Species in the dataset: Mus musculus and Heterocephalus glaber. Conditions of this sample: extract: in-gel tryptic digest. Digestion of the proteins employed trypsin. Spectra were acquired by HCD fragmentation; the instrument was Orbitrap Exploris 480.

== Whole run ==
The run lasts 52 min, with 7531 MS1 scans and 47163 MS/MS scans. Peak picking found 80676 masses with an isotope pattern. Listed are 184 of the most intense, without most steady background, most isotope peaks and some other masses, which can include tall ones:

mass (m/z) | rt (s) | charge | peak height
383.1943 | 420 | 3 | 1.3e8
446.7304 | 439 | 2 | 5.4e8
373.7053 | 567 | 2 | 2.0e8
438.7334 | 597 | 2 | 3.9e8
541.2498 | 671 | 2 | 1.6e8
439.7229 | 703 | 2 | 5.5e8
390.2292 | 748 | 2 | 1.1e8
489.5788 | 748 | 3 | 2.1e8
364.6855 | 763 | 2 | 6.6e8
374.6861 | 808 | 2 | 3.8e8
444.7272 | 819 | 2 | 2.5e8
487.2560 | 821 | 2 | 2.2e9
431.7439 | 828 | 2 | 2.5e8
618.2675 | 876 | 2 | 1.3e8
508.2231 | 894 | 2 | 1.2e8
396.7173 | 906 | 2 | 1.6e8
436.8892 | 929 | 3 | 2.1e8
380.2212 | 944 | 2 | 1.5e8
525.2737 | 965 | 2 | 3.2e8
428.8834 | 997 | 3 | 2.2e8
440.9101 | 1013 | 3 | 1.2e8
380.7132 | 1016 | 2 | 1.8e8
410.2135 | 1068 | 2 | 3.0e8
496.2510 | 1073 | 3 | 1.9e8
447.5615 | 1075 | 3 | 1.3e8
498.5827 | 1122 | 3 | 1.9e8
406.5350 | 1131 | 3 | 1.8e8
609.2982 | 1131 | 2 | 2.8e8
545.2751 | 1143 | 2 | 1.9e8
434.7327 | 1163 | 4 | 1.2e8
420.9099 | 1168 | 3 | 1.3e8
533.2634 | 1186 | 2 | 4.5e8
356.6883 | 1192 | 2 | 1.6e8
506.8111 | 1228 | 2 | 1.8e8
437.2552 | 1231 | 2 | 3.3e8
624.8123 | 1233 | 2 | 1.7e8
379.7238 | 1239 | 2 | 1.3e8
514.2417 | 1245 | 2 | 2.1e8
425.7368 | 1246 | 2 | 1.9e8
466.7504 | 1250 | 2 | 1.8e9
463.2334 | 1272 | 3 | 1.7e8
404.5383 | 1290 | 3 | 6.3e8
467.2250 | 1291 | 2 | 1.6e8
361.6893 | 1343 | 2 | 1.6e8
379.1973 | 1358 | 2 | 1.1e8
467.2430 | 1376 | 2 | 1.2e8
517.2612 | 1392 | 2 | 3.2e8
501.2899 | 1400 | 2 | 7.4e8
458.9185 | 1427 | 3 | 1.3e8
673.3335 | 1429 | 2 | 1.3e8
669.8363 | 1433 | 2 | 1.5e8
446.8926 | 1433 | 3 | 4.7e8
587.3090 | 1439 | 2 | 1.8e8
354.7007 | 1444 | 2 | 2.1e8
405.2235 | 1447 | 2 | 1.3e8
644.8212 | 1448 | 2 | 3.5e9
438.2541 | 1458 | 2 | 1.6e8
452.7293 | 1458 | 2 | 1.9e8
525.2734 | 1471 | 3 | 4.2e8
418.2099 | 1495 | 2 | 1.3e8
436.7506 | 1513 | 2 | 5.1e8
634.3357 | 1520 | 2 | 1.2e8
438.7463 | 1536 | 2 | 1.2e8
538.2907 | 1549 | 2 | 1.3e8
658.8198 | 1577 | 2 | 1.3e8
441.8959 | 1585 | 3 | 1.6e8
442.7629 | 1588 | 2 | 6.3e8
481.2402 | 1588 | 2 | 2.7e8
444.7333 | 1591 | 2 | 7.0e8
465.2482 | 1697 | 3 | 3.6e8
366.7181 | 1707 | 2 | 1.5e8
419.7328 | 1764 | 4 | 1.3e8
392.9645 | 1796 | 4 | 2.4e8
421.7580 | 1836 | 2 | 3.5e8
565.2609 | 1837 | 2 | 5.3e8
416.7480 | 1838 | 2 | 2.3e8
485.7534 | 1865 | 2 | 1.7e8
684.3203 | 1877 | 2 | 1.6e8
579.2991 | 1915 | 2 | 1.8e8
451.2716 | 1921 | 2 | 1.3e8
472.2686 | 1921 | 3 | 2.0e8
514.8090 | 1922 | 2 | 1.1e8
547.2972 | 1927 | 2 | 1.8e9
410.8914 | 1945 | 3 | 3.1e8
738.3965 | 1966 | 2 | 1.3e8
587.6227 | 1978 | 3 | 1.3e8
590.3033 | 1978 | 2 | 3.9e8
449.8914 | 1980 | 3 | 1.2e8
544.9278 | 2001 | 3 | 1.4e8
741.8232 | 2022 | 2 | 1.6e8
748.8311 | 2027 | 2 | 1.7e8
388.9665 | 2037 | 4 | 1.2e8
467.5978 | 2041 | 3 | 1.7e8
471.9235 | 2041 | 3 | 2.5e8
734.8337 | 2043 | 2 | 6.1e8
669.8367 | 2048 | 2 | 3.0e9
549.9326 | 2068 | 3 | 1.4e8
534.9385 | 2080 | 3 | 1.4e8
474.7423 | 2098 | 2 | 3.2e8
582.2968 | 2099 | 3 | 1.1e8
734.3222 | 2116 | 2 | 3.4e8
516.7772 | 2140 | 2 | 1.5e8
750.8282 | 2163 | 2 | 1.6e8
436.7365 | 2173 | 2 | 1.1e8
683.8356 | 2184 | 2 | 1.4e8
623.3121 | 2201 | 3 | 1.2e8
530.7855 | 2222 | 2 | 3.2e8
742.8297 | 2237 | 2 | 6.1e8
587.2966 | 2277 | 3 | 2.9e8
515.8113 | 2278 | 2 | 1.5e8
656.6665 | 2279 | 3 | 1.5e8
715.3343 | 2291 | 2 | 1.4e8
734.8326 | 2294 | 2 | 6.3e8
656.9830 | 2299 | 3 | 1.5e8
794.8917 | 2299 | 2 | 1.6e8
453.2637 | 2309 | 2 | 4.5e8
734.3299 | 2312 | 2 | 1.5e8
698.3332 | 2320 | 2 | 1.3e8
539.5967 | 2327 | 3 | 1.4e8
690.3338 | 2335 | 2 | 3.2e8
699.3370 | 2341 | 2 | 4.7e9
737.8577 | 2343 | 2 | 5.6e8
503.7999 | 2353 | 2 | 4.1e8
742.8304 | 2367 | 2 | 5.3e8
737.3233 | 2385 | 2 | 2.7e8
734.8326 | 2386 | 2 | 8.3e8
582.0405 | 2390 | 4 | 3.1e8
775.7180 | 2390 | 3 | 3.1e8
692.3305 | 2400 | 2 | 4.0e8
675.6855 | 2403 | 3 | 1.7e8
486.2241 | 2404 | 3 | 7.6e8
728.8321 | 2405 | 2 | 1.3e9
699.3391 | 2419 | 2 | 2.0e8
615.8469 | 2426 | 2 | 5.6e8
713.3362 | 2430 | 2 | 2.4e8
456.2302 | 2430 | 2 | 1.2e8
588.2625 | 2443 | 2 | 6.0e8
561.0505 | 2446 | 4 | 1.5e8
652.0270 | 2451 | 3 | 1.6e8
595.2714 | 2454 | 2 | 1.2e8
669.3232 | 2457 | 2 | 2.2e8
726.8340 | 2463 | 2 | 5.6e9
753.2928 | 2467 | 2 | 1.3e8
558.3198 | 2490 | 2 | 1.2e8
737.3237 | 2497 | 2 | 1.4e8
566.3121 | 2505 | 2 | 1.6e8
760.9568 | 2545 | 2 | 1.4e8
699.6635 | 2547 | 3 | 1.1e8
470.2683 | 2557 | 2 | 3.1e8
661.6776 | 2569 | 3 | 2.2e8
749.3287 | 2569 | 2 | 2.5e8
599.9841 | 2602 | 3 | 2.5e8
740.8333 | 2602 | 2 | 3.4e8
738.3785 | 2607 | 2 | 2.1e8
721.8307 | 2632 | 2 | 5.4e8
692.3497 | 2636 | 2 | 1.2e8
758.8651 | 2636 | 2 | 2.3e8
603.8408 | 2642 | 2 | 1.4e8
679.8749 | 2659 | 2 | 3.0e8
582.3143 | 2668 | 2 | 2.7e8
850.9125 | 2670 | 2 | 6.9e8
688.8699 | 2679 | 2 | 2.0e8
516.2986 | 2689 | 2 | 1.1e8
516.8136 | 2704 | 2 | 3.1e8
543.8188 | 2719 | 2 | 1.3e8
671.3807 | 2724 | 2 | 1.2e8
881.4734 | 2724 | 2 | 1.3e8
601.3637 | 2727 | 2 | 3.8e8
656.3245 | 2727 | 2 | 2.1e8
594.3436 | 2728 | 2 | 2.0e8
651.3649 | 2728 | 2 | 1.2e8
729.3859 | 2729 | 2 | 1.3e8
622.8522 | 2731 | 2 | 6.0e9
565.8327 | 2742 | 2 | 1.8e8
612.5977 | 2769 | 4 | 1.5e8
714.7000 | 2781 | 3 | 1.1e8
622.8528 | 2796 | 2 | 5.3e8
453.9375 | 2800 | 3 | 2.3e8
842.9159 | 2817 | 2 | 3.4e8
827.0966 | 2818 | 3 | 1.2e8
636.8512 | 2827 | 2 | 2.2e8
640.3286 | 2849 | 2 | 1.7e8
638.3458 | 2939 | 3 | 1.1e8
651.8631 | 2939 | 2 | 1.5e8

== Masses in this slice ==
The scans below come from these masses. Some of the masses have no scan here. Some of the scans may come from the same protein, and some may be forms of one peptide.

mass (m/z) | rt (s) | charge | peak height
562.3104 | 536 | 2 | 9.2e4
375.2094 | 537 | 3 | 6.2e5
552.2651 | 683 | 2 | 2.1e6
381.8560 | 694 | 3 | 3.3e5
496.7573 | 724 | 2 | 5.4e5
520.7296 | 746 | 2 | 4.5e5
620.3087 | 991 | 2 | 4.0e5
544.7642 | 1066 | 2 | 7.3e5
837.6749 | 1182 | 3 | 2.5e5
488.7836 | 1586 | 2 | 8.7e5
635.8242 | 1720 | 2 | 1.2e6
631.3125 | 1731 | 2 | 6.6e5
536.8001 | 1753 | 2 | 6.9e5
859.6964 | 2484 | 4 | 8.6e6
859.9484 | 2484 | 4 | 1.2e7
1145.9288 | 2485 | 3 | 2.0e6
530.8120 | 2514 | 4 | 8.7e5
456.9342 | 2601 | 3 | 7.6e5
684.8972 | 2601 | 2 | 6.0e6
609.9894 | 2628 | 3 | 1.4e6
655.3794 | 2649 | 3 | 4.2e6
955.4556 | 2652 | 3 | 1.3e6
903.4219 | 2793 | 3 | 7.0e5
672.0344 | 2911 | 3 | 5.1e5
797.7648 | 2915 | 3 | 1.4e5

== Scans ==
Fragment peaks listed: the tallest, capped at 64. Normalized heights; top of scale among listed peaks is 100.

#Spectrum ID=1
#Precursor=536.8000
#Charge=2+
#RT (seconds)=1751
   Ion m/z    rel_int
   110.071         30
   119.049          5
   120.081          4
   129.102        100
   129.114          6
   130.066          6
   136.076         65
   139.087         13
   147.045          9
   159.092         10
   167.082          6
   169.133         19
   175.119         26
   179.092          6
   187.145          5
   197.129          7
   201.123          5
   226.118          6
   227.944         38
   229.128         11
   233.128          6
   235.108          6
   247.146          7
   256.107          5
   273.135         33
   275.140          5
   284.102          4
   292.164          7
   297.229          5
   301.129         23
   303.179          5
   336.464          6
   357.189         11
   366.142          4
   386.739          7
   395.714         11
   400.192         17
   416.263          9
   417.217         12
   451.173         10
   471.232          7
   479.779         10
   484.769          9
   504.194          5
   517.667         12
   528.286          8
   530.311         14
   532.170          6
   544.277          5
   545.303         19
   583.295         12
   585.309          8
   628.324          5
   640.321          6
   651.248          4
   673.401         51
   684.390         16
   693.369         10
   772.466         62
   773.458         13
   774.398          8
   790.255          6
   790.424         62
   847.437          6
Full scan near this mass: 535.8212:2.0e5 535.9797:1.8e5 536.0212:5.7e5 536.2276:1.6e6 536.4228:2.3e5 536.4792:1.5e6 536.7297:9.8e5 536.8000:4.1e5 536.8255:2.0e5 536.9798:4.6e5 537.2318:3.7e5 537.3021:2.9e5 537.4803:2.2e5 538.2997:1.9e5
Candidate peptides:
1. NWVKELQR: 99%
From: small monomeric GTPase (Rab5c, A0AAX6PTA1, Heterocephalus glaber) (or a close relative)
Matched peaks: y1 = 175.12, y2 = 303.18, y3 = 416.26, y4 = 545.30, y5 = 673.40, y6 = 772.47, y6(2+) = 386.74, y7(2+) = 479.78, b2 = 301.13, b3 = 400.19, b4 = 528.29, b2-17 = 284.10, b5-17 = 640.32, a2 = 273.14, R immonium = 129.11, W immonium = 159.09

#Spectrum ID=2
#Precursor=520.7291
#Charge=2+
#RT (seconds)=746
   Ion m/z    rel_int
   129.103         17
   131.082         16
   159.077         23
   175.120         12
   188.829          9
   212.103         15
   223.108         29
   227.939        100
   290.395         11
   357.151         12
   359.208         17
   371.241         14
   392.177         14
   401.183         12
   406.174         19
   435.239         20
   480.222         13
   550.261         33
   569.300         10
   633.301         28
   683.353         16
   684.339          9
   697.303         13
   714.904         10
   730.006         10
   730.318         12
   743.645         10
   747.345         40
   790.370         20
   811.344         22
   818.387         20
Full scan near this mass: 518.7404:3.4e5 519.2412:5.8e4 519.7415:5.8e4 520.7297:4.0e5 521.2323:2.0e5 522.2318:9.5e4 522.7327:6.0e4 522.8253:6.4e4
Candidate peptides:
1. ASANM[Oxidation]DLM[Oxidation]R: 99%
From: Cytosol aminopeptidase (Lap3, Q9CPY7, Mus musculus)
Matched peaks: y1 = 175.12, y3 = 435.24, y4 = 550.26, y5 = 697.30, y6 = 811.34, y6(2+) = 406.17, b2 = 159.08, y3-64 = 371.24, y5-64 = 633.30, y6-64 = 747.35, y7-64 = 818.39, b3-18 = 212.10, a2 = 131.08

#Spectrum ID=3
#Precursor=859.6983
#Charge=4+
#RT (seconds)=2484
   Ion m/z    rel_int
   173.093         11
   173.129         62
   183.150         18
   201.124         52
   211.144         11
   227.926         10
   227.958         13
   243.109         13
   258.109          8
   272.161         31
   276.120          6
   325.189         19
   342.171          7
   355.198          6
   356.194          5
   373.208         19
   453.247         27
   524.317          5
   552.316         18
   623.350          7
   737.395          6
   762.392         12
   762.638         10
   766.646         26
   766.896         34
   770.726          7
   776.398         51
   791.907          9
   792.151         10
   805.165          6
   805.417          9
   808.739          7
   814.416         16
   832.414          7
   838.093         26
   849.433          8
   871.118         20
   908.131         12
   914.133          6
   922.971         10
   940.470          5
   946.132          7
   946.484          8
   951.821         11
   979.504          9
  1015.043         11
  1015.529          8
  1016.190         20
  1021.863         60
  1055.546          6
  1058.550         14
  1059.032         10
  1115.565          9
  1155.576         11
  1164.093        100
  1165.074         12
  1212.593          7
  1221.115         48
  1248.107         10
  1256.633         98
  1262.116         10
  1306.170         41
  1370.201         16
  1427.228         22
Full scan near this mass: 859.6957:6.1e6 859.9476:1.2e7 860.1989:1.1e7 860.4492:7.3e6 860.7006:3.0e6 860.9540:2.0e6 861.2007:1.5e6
Candidate peptides:
1. TVATPLNQVANPNSAIFGGARPREEVVNKEQE: 99%
From: Eukaryotic translation initiation factor 4H (EIF4H, A0A0P6K7B5, Heterocephalus glaber)
Matched peaks: y2 = 276.12, y15(2+) = 849.43, y16(2+) = 922.97, y17(2+) = 979.50, y18(2+) = 1015.04, y19(2+) = 1058.55, y20(2+) = 1115.57, y21(2+) = 1164.09, y21(3+) = 776.40, y22(2+) = 1221.12, y22(3+) = 814.42, y23(2+) = 1256.63, y23(3+) = 838.09, y24(2+) = 1306.17, y24(3+) = 871.12, y25(2+) = 1370.20, y26(2+) = 1427.23, y26(3+) = 951.82, y28(3+) = 1021.86, y29(3+) = 1055.55, y29(4+) = 791.91, b2 = 201.12, b3 = 272.16, b4 = 373.21, y2-18 = 258.11, y21-17(2+) = 1155.58, y22-17(2+) = 1212.59, y23-17(2+) = 1248.11, b4-18 = 355.20, a2 = 173.13, internal-AT = 173.09, internal-PL-28 = 183.15, internal-PL = 211.14, internal-NQ = 243.11, internal-PLN = 325.19, internal-LNQ = 356.19, internal-PLNQ = 453.25, internal-PLNQV = 552.32, internal-PLNQVA = 623.35, y29(4+) isotope = 792.15

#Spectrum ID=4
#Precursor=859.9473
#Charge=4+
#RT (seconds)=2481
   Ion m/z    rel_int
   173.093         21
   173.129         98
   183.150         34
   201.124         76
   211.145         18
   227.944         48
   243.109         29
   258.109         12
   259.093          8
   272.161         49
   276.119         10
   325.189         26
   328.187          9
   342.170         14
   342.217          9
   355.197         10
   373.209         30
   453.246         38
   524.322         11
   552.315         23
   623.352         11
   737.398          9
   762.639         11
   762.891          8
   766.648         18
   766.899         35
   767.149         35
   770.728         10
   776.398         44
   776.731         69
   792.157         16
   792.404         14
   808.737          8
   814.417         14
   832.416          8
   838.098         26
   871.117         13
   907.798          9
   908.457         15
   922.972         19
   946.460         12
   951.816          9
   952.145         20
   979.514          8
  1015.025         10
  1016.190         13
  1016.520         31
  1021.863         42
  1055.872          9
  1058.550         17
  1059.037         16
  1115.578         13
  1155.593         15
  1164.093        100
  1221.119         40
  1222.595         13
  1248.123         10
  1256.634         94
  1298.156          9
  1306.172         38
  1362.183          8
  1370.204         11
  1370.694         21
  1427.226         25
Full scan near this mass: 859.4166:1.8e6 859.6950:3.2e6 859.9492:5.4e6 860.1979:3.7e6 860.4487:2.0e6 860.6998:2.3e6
Candidate peptides:
1. TVATPLNQVANPNSAIFGGARPREEVVNKEQE as its M+1 isotope: 98%
From: Eukaryotic translation initiation factor 4H (EIF4H, A0A0P6K7B5, Heterocephalus glaber)
Matched peaks: y2 = 276.12, y13(2+) = 792.40, y16(2+) = 922.97, y17(2+) = 979.51, y18(2+) = 1015.03, y19(2+) = 1058.55, y20(2+) = 1115.58, y21(2+) = 1164.09, y21(3+) = 776.40, y22(2+) = 1221.12, y22(3+) = 814.42, y23(2+) = 1256.63, y23(3+) = 838.10, y24(2+) = 1306.17, y24(3+) = 871.12, y25(2+) = 1370.20, y26(2+) = 1427.23, y26(3+) = 951.82, y28(3+) = 1021.86, b2 = 201.12, b3 = 272.16, b4 = 373.21, y2-18 = 258.11, y2-17 = 259.09, y21-17(2+) = 1155.59, y23-17(2+) = 1248.12, b4-18 = 355.20, a2 = 173.13, internal-AT = 173.09, internal-PL-28 = 183.15, internal-PL = 211.15, internal-NQ = 243.11, internal-PLN = 325.19, internal-EVV = 328.19, internal-VNK = 342.22, internal-PLNQ = 453.25, internal-PLNQV = 552.32, internal-PLNQVA = 623.35, y21(3+) isotope = 776.73, y26(3+) isotope = 952.15, y25(2+) isotope = 1370.69

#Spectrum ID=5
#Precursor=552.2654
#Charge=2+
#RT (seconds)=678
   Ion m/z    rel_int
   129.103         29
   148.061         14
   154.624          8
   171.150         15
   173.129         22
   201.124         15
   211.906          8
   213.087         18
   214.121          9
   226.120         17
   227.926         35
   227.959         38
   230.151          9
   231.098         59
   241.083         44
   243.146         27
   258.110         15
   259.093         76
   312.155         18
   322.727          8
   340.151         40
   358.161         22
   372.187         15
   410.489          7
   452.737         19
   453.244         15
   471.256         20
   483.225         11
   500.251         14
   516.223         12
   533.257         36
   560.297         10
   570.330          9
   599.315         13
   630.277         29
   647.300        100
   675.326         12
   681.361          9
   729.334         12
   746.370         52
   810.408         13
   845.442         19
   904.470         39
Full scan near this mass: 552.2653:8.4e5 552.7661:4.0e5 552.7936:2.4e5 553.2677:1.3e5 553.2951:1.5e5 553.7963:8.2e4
Candidate peptides:
1. EEVVNKEQE: 99%
From: Eukaryotic translation initiation factor 4H (EIF4H, A0A0P6K7B5, Heterocephalus glaber)
Matched peaks: y1 = 148.06, y4 = 533.26, y5 = 647.30, y6 = 746.37, y7 = 845.44, b2 = 259.09, b3 = 358.16, y2-18 = 258.11, y5-17 = 630.28, b2-18 = 241.08, b3-18 = 340.15, b6-18 = 681.36, b7-18 = 810.41, a2 = 231.10, internal-VN = 214.12, internal-NK = 243.15, internal-NKE = 372.19, internal-VNKE = 471.26, internal-NKEQ = 500.25

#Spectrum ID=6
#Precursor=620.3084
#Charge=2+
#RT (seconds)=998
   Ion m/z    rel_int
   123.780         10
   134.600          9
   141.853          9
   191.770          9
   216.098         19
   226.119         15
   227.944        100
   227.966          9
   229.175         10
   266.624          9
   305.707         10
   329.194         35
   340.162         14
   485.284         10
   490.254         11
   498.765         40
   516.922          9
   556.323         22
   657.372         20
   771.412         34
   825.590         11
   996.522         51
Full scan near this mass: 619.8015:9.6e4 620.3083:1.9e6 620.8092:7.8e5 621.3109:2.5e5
Candidate peptides:
1. NEPQNTAGVPGR: 99%
From: small monomeric GTPase (Rab5c, A0AAX6PTA1, Heterocephalus glaber)
Matched peaks: y3 = 329.19, y5 = 485.28, y6 = 556.32, y7 = 657.37, y8 = 771.41, y10 = 996.52, y10(2+) = 498.77, y10-17(2+) = 490.25, a2 = 216.10, internal-PQ = 226.12, internal-PQN = 340.16

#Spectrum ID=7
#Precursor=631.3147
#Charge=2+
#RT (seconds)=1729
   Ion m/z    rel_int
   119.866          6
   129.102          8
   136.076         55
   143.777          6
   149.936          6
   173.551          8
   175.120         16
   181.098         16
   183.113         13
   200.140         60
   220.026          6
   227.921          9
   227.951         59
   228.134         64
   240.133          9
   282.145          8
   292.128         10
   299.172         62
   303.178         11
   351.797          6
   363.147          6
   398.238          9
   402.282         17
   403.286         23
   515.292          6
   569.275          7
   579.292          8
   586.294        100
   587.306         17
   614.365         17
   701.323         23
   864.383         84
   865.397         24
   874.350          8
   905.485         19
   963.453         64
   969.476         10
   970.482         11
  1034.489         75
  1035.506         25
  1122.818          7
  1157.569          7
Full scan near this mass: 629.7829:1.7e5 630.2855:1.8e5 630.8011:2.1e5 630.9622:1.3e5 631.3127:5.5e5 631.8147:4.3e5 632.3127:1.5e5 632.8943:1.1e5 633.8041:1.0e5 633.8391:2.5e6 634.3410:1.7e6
Candidate peptides:
1. NLAVYDGPEQR: 99%
From: Electron transfer flavoprotein-ubiquinone oxidoreductase (Etfdh, A0AAX6QA98, Heterocephalus glaber)
Matched peaks: y1 = 175.12, y2 = 303.18, y5 = 586.29, y6 = 701.32, y7 = 864.38, y8 = 963.45, y9 = 1034.49, b2 = 228.13, b3 = 299.17, b4 = 398.24, b3-17 = 282.15, a2 = 200.14, Y immonium = 136.08

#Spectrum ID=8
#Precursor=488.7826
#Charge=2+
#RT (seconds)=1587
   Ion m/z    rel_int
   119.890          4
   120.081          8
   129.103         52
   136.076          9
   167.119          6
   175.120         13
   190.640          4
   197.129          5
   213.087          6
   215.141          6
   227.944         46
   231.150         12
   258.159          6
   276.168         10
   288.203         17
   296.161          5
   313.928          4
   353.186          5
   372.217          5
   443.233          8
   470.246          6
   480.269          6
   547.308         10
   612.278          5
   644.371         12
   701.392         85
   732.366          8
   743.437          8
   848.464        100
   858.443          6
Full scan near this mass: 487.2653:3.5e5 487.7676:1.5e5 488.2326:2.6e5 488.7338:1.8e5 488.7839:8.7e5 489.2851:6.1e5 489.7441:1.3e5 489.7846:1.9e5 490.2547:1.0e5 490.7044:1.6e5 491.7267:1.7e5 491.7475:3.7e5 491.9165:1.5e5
Candidate peptides:
1. KFGGAVELR: 99%
From: Ribose-5-phosphate isomerase (Rpia, A0AAX6P645, Heterocephalus glaber)
Matched peaks: y1 = 175.12, y2 = 288.20, y6 = 644.37, y7 = 701.39, y8 = 848.46, b2 = 276.17, b2-18 = 258.16, b5-18 = 443.23, prec-17(2+) = 480.27, F immonium = 120.08

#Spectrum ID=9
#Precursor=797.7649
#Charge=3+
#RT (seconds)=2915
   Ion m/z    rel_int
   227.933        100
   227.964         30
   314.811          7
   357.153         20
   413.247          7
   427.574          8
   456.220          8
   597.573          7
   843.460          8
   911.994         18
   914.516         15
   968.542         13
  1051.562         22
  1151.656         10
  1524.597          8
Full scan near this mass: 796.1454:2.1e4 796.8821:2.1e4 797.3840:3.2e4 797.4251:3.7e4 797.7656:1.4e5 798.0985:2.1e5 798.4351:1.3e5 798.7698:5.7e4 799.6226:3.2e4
Candidate peptides:
1. NNQVLGIGSGSTIVHAVQQIAER: 90%
From: Ribose-5-phosphate isomerase (Rpia, A0AAX6P645, Heterocephalus glaber)
Matched peaks: y7 = 843.46, y8 = 914.52, y9 = 1051.56, y18(2+) = 911.99, y19(2+) = 968.54, b3 = 357.15, b4 = 456.22

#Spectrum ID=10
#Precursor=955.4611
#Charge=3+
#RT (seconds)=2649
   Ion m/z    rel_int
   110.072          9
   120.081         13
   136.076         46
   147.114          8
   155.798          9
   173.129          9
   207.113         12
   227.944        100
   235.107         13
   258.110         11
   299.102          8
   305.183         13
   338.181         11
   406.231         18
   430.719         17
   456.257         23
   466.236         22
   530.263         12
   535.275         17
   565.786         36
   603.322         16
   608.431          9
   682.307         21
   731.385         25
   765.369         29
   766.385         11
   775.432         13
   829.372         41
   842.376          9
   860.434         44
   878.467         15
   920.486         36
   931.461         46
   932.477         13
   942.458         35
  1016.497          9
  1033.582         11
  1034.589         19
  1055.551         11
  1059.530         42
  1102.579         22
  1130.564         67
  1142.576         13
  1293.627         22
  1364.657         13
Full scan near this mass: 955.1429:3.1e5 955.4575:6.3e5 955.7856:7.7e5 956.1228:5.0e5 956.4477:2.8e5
Candidate peptides:
1. RAVEFQEAQAYAEDNSLLFM[Oxidation]ETSAK: 90%
From: small monomeric GTPase (Rab5c, A0AAX6PTA1, Heterocephalus glaber)
Matched peaks: y1 = 147.11, y3 = 305.18, y4 = 406.23, y5 = 535.28, y6 = 682.31, y7 = 829.37, y8 = 942.46, y9 = 1055.55, y10 = 1142.58, b4 = 456.26, b5 = 603.32, b6 = 731.39, b7 = 860.43, b7(2+) = 430.72, b8 = 931.46, b8(2+) = 466.24, b9 = 1059.53, b9(2+) = 530.26, b10 = 1130.56, b10(2+) = 565.79, b11 = 1293.63, b12 = 1364.66, y8-64 = 878.47, internal-AY-28 = 207.11, internal-AY = 235.11, internal-QE = 258.11, F immonium = 120.08, Y immonium = 136.08

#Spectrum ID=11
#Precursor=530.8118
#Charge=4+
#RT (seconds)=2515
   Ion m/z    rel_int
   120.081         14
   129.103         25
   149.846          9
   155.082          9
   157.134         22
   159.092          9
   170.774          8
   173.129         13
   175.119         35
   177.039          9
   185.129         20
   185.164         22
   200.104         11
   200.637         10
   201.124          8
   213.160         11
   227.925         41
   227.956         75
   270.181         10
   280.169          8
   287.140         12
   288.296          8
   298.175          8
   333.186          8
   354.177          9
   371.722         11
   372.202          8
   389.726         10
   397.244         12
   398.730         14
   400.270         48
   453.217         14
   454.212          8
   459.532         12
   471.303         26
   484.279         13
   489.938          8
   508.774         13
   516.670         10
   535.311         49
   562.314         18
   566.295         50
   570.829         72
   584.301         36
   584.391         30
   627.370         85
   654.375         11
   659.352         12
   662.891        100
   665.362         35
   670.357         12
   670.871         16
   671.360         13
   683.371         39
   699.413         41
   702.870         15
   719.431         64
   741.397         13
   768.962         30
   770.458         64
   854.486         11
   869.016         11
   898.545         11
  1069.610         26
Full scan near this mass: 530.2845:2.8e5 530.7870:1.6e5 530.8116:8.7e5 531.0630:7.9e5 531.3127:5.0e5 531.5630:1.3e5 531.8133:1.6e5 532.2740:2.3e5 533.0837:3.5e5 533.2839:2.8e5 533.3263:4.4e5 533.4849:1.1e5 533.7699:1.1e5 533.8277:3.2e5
Candidate peptides:
1. QASPSIVIALAGNKADLAPKR: 99%
From: small monomeric GTPase (Rab5c, A0AAX6PTA1, Heterocephalus glaber)
Matched peaks: y1 = 175.12, y3 = 400.27, y3(2+) = 200.64, y4 = 471.30, y5 = 584.39, y6 = 699.41, y7 = 770.46, y8 = 898.55, y10 = 1069.61, y10(2+) = 535.31, y11(2+) = 570.83, y12(2+) = 627.37, y13(2+) = 662.89, y14(2+) = 719.43, y15(2+) = 768.96, y17(2+) = 869.02, b2 = 200.10, b3 = 287.14, b6 = 584.30, b7 = 683.37, y11-17(2+) = 562.31, y13-17(2+) = 654.38, b5-18 = 453.22, b6-18 = 566.30, b7-18 = 665.36, internal-IA-28 = 157.13, internal-SI-28 = 173.13, internal-IA = 185.13, internal-IV-28 = 185.16, internal-SI = 201.12, internal-IV = 213.16, internal-PSI = 298.18, internal-PSIV = 397.24

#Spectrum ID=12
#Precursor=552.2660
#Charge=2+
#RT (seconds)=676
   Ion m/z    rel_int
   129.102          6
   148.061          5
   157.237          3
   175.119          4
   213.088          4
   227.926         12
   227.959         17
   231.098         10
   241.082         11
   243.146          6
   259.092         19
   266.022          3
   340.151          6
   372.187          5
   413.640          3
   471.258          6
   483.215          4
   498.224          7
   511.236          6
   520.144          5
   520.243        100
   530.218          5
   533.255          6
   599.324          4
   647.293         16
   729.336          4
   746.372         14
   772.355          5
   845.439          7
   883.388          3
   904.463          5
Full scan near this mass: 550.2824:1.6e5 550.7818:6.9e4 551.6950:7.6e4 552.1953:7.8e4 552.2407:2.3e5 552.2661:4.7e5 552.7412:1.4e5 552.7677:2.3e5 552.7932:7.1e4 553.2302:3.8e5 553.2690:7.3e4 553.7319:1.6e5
The same precursor as scan 5 and at about the same time. The peaks in common include scan 5's b2, y1, y4, y5, y6 and y7.
Candidate peptides:
1. EEVVNKEQE: 99%
From: Eukaryotic translation initiation factor 4H (EIF4H, A0A0P6K7B5, Heterocephalus glaber)
Matched peaks: y1 = 148.06, y4 = 533.26, y5 = 647.29, y6 = 746.37, y7 = 845.44, b2 = 259.09, y6-17 = 729.34, b2-18 = 241.08, b3-18 = 340.15, a2 = 231.10, internal-NKE = 372.19, internal-VNKE = 471.26

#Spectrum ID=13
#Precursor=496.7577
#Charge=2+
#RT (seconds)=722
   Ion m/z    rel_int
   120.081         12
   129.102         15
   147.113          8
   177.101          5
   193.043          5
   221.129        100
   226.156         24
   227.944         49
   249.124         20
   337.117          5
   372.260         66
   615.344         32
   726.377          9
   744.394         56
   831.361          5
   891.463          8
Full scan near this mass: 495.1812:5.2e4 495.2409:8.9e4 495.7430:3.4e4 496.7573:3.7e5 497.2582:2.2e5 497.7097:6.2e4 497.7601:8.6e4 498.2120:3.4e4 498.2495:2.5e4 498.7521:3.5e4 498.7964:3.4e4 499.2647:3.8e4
Candidate peptides:
1. TFEGADPKK: 99%
From: Rab GDP dissociation inhibitor (GDI2, A0A0P6J8C2, Heterocephalus glaber)
Matched peaks: y1 = 147.11, y3 = 372.26, y6 = 615.34, y7 = 744.39, y8 = 891.46, b2 = 249.12, y1-18 = 129.10, y7-18 = 726.38, a2 = 221.13, internal-PK = 226.16, F immonium = 120.08

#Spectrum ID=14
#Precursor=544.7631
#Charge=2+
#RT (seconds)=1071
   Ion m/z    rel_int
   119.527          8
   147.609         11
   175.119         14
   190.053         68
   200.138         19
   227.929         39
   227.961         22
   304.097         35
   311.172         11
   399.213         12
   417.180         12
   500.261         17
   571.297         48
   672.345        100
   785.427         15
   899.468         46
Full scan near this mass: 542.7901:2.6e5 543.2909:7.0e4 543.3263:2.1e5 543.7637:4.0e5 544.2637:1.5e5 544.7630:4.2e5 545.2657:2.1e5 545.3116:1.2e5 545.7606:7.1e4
Candidate peptides:
1. [Acetyl]-M[Oxidation]NLTATSHR: 99%
From: 3-oxo-5-beta-steroid 4-dehydrogenase (AKR1D1, A0A0P6J1J0, Heterocephalus glaber)
Matched peaks: y1 = 175.12, y3 = 399.21, y4 = 500.26, y5 = 571.30, y6 = 672.35, y7 = 785.43, y8 = 899.47, b1 = 190.05, b2 = 304.10, b3 = 417.18

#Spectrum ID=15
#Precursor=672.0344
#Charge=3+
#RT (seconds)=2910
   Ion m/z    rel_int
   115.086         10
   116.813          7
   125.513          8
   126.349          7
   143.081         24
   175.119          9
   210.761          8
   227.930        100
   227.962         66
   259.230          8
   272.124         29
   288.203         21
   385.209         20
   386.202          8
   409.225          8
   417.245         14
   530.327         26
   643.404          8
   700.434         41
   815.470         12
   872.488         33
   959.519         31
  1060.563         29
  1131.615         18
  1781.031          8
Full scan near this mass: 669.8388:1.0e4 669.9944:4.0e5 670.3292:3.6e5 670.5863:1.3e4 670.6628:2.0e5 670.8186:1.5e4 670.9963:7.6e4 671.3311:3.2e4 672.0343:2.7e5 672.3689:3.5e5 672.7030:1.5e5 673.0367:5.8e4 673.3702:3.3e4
Candidate peptides:
1. AAELIANSLATSGDGLIELR: 99%
From: Prohibitin (GW7_21759, G5C4P1, Heterocephalus glaber)
Matched peaks: y1 = 175.12, y2 = 288.20, y3 = 417.25, y4 = 530.33, y6 = 700.43, y7 = 815.47, y8 = 872.49, y9 = 959.52, y10 = 1060.56, y11 = 1131.62, b2 = 143.08, b3 = 272.12, b4 = 385.21, a2 = 115.09, internal-IANS = 386.20

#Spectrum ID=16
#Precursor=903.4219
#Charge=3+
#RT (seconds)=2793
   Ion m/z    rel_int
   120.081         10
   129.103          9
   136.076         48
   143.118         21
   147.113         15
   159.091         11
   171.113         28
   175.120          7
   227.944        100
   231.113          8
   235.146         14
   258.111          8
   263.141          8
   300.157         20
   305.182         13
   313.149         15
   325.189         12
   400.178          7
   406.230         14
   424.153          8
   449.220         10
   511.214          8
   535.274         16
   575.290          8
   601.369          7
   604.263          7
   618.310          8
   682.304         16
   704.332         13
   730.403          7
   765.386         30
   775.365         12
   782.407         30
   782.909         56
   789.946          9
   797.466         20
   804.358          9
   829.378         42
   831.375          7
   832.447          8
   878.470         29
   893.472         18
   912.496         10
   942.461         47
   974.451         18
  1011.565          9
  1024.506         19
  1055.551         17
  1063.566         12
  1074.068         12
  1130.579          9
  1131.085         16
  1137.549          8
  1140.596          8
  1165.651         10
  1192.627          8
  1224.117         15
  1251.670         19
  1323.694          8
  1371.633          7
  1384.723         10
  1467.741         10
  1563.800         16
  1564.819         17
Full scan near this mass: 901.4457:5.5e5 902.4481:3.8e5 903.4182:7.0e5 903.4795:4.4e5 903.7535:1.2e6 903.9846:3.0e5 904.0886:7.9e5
Compared with scan 10, this peptide measures about 156.12 Da lighter. Recurring here: that scan's y1, y3, y4, y5, y6, y7, y8 and y9. Moved by the same mass: that scan's b7 to 704.33 (b6 here), b10 to 974.45 (b9 here).
Candidate peptides:
1. AVEFQEAQAYAEDNSLLFM[Oxidation]ETSAK: 99%
From: small monomeric GTPase (Rab5c, A0AAX6PTA1, Heterocephalus glaber)
Matched peaks: y1 = 147.11, y3 = 305.18, y4 = 406.23, y5 = 535.27, y6 = 682.30, y7 = 829.38, y8 = 942.46, y9 = 1055.55, y12 = 1371.63, b2 = 171.11, b3 = 300.16, b5 = 575.29, b6 = 704.33, b7 = 775.37, b9 = 974.45, y1-18 = 129.10, y6-64 = 618.31, y11-64 = 1192.63, a2 = 143.12, internal-FM[Oxidation]E = 424.15, F immonium = 120.08, Y immonium = 136.08

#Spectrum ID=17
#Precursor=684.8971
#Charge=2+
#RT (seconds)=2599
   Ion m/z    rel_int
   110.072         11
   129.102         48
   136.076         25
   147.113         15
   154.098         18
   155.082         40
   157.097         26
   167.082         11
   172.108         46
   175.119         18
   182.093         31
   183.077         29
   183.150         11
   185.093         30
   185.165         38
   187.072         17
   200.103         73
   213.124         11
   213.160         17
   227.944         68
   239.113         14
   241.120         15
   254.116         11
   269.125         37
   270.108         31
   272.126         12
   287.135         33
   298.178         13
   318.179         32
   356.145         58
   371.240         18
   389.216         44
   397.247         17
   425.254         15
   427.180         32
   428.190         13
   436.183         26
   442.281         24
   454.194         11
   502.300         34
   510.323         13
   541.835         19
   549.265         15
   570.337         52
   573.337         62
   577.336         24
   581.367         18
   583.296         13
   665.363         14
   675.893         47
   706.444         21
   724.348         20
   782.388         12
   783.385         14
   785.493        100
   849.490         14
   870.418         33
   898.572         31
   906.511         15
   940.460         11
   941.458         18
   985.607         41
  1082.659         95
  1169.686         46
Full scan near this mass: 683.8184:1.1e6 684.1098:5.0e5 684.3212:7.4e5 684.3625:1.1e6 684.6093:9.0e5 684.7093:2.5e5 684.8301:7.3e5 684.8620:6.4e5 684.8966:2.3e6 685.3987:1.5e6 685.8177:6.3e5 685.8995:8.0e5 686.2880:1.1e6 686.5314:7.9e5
Compared with scan 11, this peptide measures about 751.44 Da lighter. The peaks in common include that scan's b2 and b3. Moved by the same mass: that scan's y10 to 318.18 (y3 here).
Candidate peptides:
1. QASPSIVIALAGNK: 99%
From: small monomeric GTPase (Rab5c, A0AAX6PTA1, Heterocephalus glaber)
Matched peaks: y1 = 147.11, y3 = 318.18, y4 = 389.22, y5 = 502.30, y6 = 573.34, y8 = 785.49, y9 = 898.57, y10 = 985.61, y11 = 1082.66, y11(2+) = 541.84, y12 = 1169.69, b2 = 200.10, b3 = 287.14, y1-18 = 129.10, b2-18 = 182.09, b2-17 = 183.08, b3-18 = 269.13, b3-17 = 270.11, b5-17 = 454.19, b7-18 = 665.36, b9-18 = 849.49, a2 = 172.11, prec-18(2+) = 675.89, internal-SP-28 = 157.10, internal-SP-18 = 167.08, internal-SP = 185.09, internal-IV-28 = 185.17, internal-IV = 213.16, internal-SPS-18 = 254.12, internal-SPS = 272.13, internal-PSI = 298.18, internal-PSIV = 397.25, internal-PSIVIA = 581.37

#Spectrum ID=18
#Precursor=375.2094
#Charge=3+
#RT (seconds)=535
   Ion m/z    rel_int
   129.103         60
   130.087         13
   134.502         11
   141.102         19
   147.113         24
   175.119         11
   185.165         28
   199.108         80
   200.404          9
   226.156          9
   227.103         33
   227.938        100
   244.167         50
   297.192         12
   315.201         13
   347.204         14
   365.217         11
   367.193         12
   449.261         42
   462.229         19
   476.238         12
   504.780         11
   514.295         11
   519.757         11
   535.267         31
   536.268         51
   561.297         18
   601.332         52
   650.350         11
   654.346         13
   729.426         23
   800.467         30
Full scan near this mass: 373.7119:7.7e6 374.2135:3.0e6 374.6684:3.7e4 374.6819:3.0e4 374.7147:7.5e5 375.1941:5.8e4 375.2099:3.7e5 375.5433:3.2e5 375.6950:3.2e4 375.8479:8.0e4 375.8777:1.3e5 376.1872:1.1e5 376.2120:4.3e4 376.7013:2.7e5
Candidate peptides:
1. PEPAKSAQAPK: 99%
From: Histone H2B (LOC101708799, A0AAX6TIT1, Heterocephalus glaber)
Matched peaks: y1 = 147.11, y2 = 244.17, y3 = 315.20, y5 = 514.30, y6 = 601.33, y7 = 729.43, y7(2+) = 365.22, y8 = 800.47, y9(2+) = 449.26, b2 = 227.10, y1-18 = 129.10, y1-17 = 130.09, y2-18 = 226.16, y3-18 = 297.19, y10-18(2+) = 504.78, a2 = 199.11

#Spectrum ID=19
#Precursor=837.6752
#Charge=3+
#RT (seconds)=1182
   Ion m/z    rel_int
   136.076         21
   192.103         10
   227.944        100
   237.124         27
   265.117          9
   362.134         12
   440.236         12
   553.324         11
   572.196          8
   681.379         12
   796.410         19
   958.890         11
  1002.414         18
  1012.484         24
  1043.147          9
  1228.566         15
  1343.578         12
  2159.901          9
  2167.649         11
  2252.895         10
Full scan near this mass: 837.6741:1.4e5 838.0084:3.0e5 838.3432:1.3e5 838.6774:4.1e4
Candidate peptides:
1. YTDQSGEEEEDSESEDQLQHR: 99%
From: Ubiquinone biosynthesis protein (COQ9, A0A0P6JCD6, Heterocephalus glaber)
Matched peaks: y3 = 440.24, y4 = 553.32, y5 = 681.38, y6 = 796.41, y8 = 1012.48, y10 = 1228.57, y11 = 1343.58, y16(2+) = 958.89, y17(2+) = 1002.41, b2 = 265.12, b3-18 = 362.13, a2 = 237.12, Y immonium = 136.08

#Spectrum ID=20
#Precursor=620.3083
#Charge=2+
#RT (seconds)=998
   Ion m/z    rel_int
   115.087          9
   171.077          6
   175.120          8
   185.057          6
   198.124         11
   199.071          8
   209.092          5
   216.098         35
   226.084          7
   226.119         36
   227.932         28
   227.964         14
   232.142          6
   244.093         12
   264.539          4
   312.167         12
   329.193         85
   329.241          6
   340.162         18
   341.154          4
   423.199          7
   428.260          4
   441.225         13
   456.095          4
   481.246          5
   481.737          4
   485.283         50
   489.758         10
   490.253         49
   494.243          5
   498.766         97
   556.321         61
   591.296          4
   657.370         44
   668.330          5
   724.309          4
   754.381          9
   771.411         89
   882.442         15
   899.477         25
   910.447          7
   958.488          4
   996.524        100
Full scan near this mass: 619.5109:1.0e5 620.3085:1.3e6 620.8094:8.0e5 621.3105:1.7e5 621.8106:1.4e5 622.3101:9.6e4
The same precursor as scan 6 and at about the same time. The peaks in common include that scan's y3, y5, y6, y7, y8, y10 and y10(2+).
Candidate peptides:
1. NEPQNTAGVPGR: 99%
From: small monomeric GTPase (Rab5c, A0AAX6PTA1, Heterocephalus glaber)
Matched peaks: y1 = 175.12, y2 = 232.14, y3 = 329.19, y4 = 428.26, y5 = 485.28, y6 = 556.32, y7 = 657.37, y8 = 771.41, y9 = 899.48, y10 = 996.52, y10(2+) = 498.77, b2 = 244.09, y3-17 = 312.17, y8-17 = 754.38, y9-17 = 882.44, y10-18(2+) = 489.76, y10-17(2+) = 490.25, b2-18 = 226.08, a2 = 216.10, internal-PQ-28 = 198.12, internal-PQ = 226.12, internal-PQN = 340.16

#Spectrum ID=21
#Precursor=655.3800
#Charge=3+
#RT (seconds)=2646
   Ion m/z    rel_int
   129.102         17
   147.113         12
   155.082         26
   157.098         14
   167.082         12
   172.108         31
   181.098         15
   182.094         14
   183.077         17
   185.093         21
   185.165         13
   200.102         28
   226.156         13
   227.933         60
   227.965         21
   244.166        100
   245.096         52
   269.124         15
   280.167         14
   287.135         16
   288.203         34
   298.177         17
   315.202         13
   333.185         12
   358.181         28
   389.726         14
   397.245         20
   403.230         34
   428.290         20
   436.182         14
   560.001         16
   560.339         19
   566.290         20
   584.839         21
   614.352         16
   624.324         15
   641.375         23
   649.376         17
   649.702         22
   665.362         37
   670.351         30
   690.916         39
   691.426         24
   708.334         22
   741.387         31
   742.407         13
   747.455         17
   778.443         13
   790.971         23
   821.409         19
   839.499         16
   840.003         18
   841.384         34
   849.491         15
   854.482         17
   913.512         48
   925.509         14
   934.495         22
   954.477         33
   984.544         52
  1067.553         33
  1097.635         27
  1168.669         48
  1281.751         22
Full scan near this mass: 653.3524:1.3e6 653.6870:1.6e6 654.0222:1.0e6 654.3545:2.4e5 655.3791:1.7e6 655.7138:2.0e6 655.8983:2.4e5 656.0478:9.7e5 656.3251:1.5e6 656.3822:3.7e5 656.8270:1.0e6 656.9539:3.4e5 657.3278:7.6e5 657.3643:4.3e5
Compared with scan 11, this peptide measures about 156.10 Da lighter. Shared peaks include that scan's b2 and b3. Moved by the same mass: scan 11's y3 to 244.17 (y2 here), y4 to 315.20 (y3 here), y5 to 428.29 (y4 here), y7 to 614.35 (y6 here), y10 to 913.51 (y9 here).
Candidate peptides:
1. QASPSIVIALAGNKADLAPK: 99%
From: small monomeric GTPase (Rab5c, A0AAX6PTA1, Heterocephalus glaber)
Matched peaks: y1 = 147.11, y2 = 244.17, y3 = 315.20, y4 = 428.29, y6 = 614.35, y9 = 913.51, y10 = 984.54, y11 = 1097.64, y12 = 1168.67, y12(2+) = 584.84, y13 = 1281.75, y13(2+) = 641.38, y14(2+) = 690.92, y15(2+) = 747.46, y16(2+) = 790.97, y17(2+) = 839.50, y17(3+) = 560.00, b2 = 200.10, b3 = 287.14, y1-18 = 129.10, y2-18 = 226.16, y3-17 = 298.18, b2-18 = 182.09, b2-17 = 183.08, b3-18 = 269.12, b6-18 = 566.29, b7-18 = 665.36, b8-18 = 778.44, b9-18 = 849.49, a2 = 172.11, prec-18(3+) = 649.38, prec-17(3+) = 649.70, internal-SP-28 = 157.10, internal-SP-18 = 167.08, internal-SP = 185.09, internal-PSIV = 397.25, y17(3+) isotope = 560.34, y17(2+) isotope = 840.00

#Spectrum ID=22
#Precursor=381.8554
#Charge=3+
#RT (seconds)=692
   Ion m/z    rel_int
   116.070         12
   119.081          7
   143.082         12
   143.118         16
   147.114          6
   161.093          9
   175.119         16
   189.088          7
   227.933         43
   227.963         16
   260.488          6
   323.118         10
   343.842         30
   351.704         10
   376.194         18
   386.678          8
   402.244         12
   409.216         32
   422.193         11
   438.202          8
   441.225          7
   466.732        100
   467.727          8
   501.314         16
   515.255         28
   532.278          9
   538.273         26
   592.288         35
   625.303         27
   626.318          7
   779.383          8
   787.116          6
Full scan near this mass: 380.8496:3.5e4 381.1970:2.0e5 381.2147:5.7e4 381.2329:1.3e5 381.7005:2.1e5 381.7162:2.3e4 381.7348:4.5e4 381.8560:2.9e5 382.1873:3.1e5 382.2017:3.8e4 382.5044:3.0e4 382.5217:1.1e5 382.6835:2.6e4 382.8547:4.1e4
Candidate peptides:
1. GGPDDRGIGGSR: 98%
From: Eukaryotic translation initiation factor 4H (EIF4H, A0A0P6K7B5, Heterocephalus glaber)
Matched peaks: y1 = 175.12, y4 = 376.19, y7(2+) = 351.70, y8(2+) = 409.22, y9(2+) = 466.73, y10(2+) = 515.26, y10(3+) = 343.84

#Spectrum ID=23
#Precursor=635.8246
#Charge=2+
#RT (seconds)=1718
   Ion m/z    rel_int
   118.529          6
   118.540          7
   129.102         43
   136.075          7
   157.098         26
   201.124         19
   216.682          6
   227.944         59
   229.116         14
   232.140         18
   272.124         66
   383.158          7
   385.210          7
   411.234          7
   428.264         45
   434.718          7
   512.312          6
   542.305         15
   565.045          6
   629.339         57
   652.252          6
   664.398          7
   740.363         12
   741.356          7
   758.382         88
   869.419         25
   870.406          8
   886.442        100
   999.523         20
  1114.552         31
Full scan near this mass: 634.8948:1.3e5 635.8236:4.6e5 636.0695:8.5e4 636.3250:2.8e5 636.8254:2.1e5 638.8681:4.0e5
Candidate peptides:
1. GVDLQESNPVGR: 99%
From: small monomeric GTPase (Rab5c, A0AAX6PTA1, Heterocephalus glaber)
Matched peaks: y2 = 232.14, y4 = 428.26, y5 = 542.31, y6 = 629.34, y7 = 758.38, y8 = 886.44, y9 = 999.52, y10 = 1114.55, b2 = 157.10, b3 = 272.12, b4 = 385.21, y4-17 = 411.23, y7-18 = 740.36, y7-17 = 741.36, y8-17 = 869.42, y8-18(2+) = 434.72, a2 = 129.10

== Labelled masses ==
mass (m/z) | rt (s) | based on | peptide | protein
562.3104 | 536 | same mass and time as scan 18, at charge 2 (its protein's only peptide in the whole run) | PEPAKSAQAPK | Histone H2B (A0AAX6TIT1) (rests on one peptide)
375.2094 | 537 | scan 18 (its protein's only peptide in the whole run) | PEPAKSAQAPK | Histone H2B (A0AAX6TIT1) (rests on one peptide)
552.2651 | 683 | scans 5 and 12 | EEVVNKEQE | EIF4H
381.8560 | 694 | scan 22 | GGPDDRGIGGSR | EIF4H
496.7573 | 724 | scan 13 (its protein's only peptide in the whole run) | TFEGADPKK | GDI2 (rests on one peptide)
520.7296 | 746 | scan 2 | ASANM[Oxidation]DLM[Oxidation]R | Lap3
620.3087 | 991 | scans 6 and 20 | NEPQNTAGVPGR | Rab5c
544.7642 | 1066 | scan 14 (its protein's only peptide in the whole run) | [Acetyl]-M[Oxidation]NLTATSHR | AKR1D1 (rests on one peptide)
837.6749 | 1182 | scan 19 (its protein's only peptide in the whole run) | YTDQSGEEEEDSESEDQLQHR | COQ9 (rests on one peptide)
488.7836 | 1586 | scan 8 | KFGGAVELR | Rpia
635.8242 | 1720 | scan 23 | GVDLQESNPVGR | Rab5c
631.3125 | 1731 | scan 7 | NLAVYDGPEQR | Etfdh
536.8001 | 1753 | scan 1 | NWVKELQR | Rab5c (or a close relative)
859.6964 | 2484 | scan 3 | TVATPLNQVANPNSAIFGGARPREEVVNKEQE | EIF4H
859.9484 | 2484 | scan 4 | TVATPLNQVANPNSAIFGGARPREEVVNKEQE as its M+1 isotope | EIF4H
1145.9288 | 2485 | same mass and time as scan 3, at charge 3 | TVATPLNQVANPNSAIFGGARPREEVVNKEQE | EIF4H
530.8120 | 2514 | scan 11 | QASPSIVIALAGNKADLAPKR | Rab5c
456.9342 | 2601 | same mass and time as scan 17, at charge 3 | QASPSIVIALAGNK | Rab5c
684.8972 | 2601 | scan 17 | QASPSIVIALAGNK | Rab5c
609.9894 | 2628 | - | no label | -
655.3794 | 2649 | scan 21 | QASPSIVIALAGNKADLAPK | Rab5c
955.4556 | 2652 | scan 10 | RAVEFQEAQAYAEDNSLLFM[Oxidation]ETSAK | Rab5c
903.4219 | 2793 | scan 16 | AVEFQEAQAYAEDNSLLFM[Oxidation]ETSAK | Rab5c
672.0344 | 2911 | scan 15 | AAELIANSLATSGDGLIELR | Prohibitin (G5C4P1)
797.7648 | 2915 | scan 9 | NNQVLGIGSGSTIVHAVQQIAER | Rpia

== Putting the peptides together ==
- Scans 1, 6, 10, 11, 16, 17, 20, 21 and 23: 8 peptides of small monomeric GTPase (Rab5c, A0AAX6PTA1, Heterocephalus glaber). These scans cover residues 144-196, 215-226 and 229-240 of its 246 residues. 1 of the peptides could also come from a close relative.
- Scans 3, 4, 5, 12 and 22: 3 peptides of Eukaryotic translation initiation factor 4H (EIF4H, A0A0P6K7B5, Heterocephalus glaber). These scans cover residues 131-142 and 217-248 of its 248 residues.
- Scans 8 and 9: 2 peptides of Ribose-5-phosphate isomerase (Rpia, A0AAX6P645, Heterocephalus glaber). These scans cover residues 95-117 and 231-239 of its 319 residues.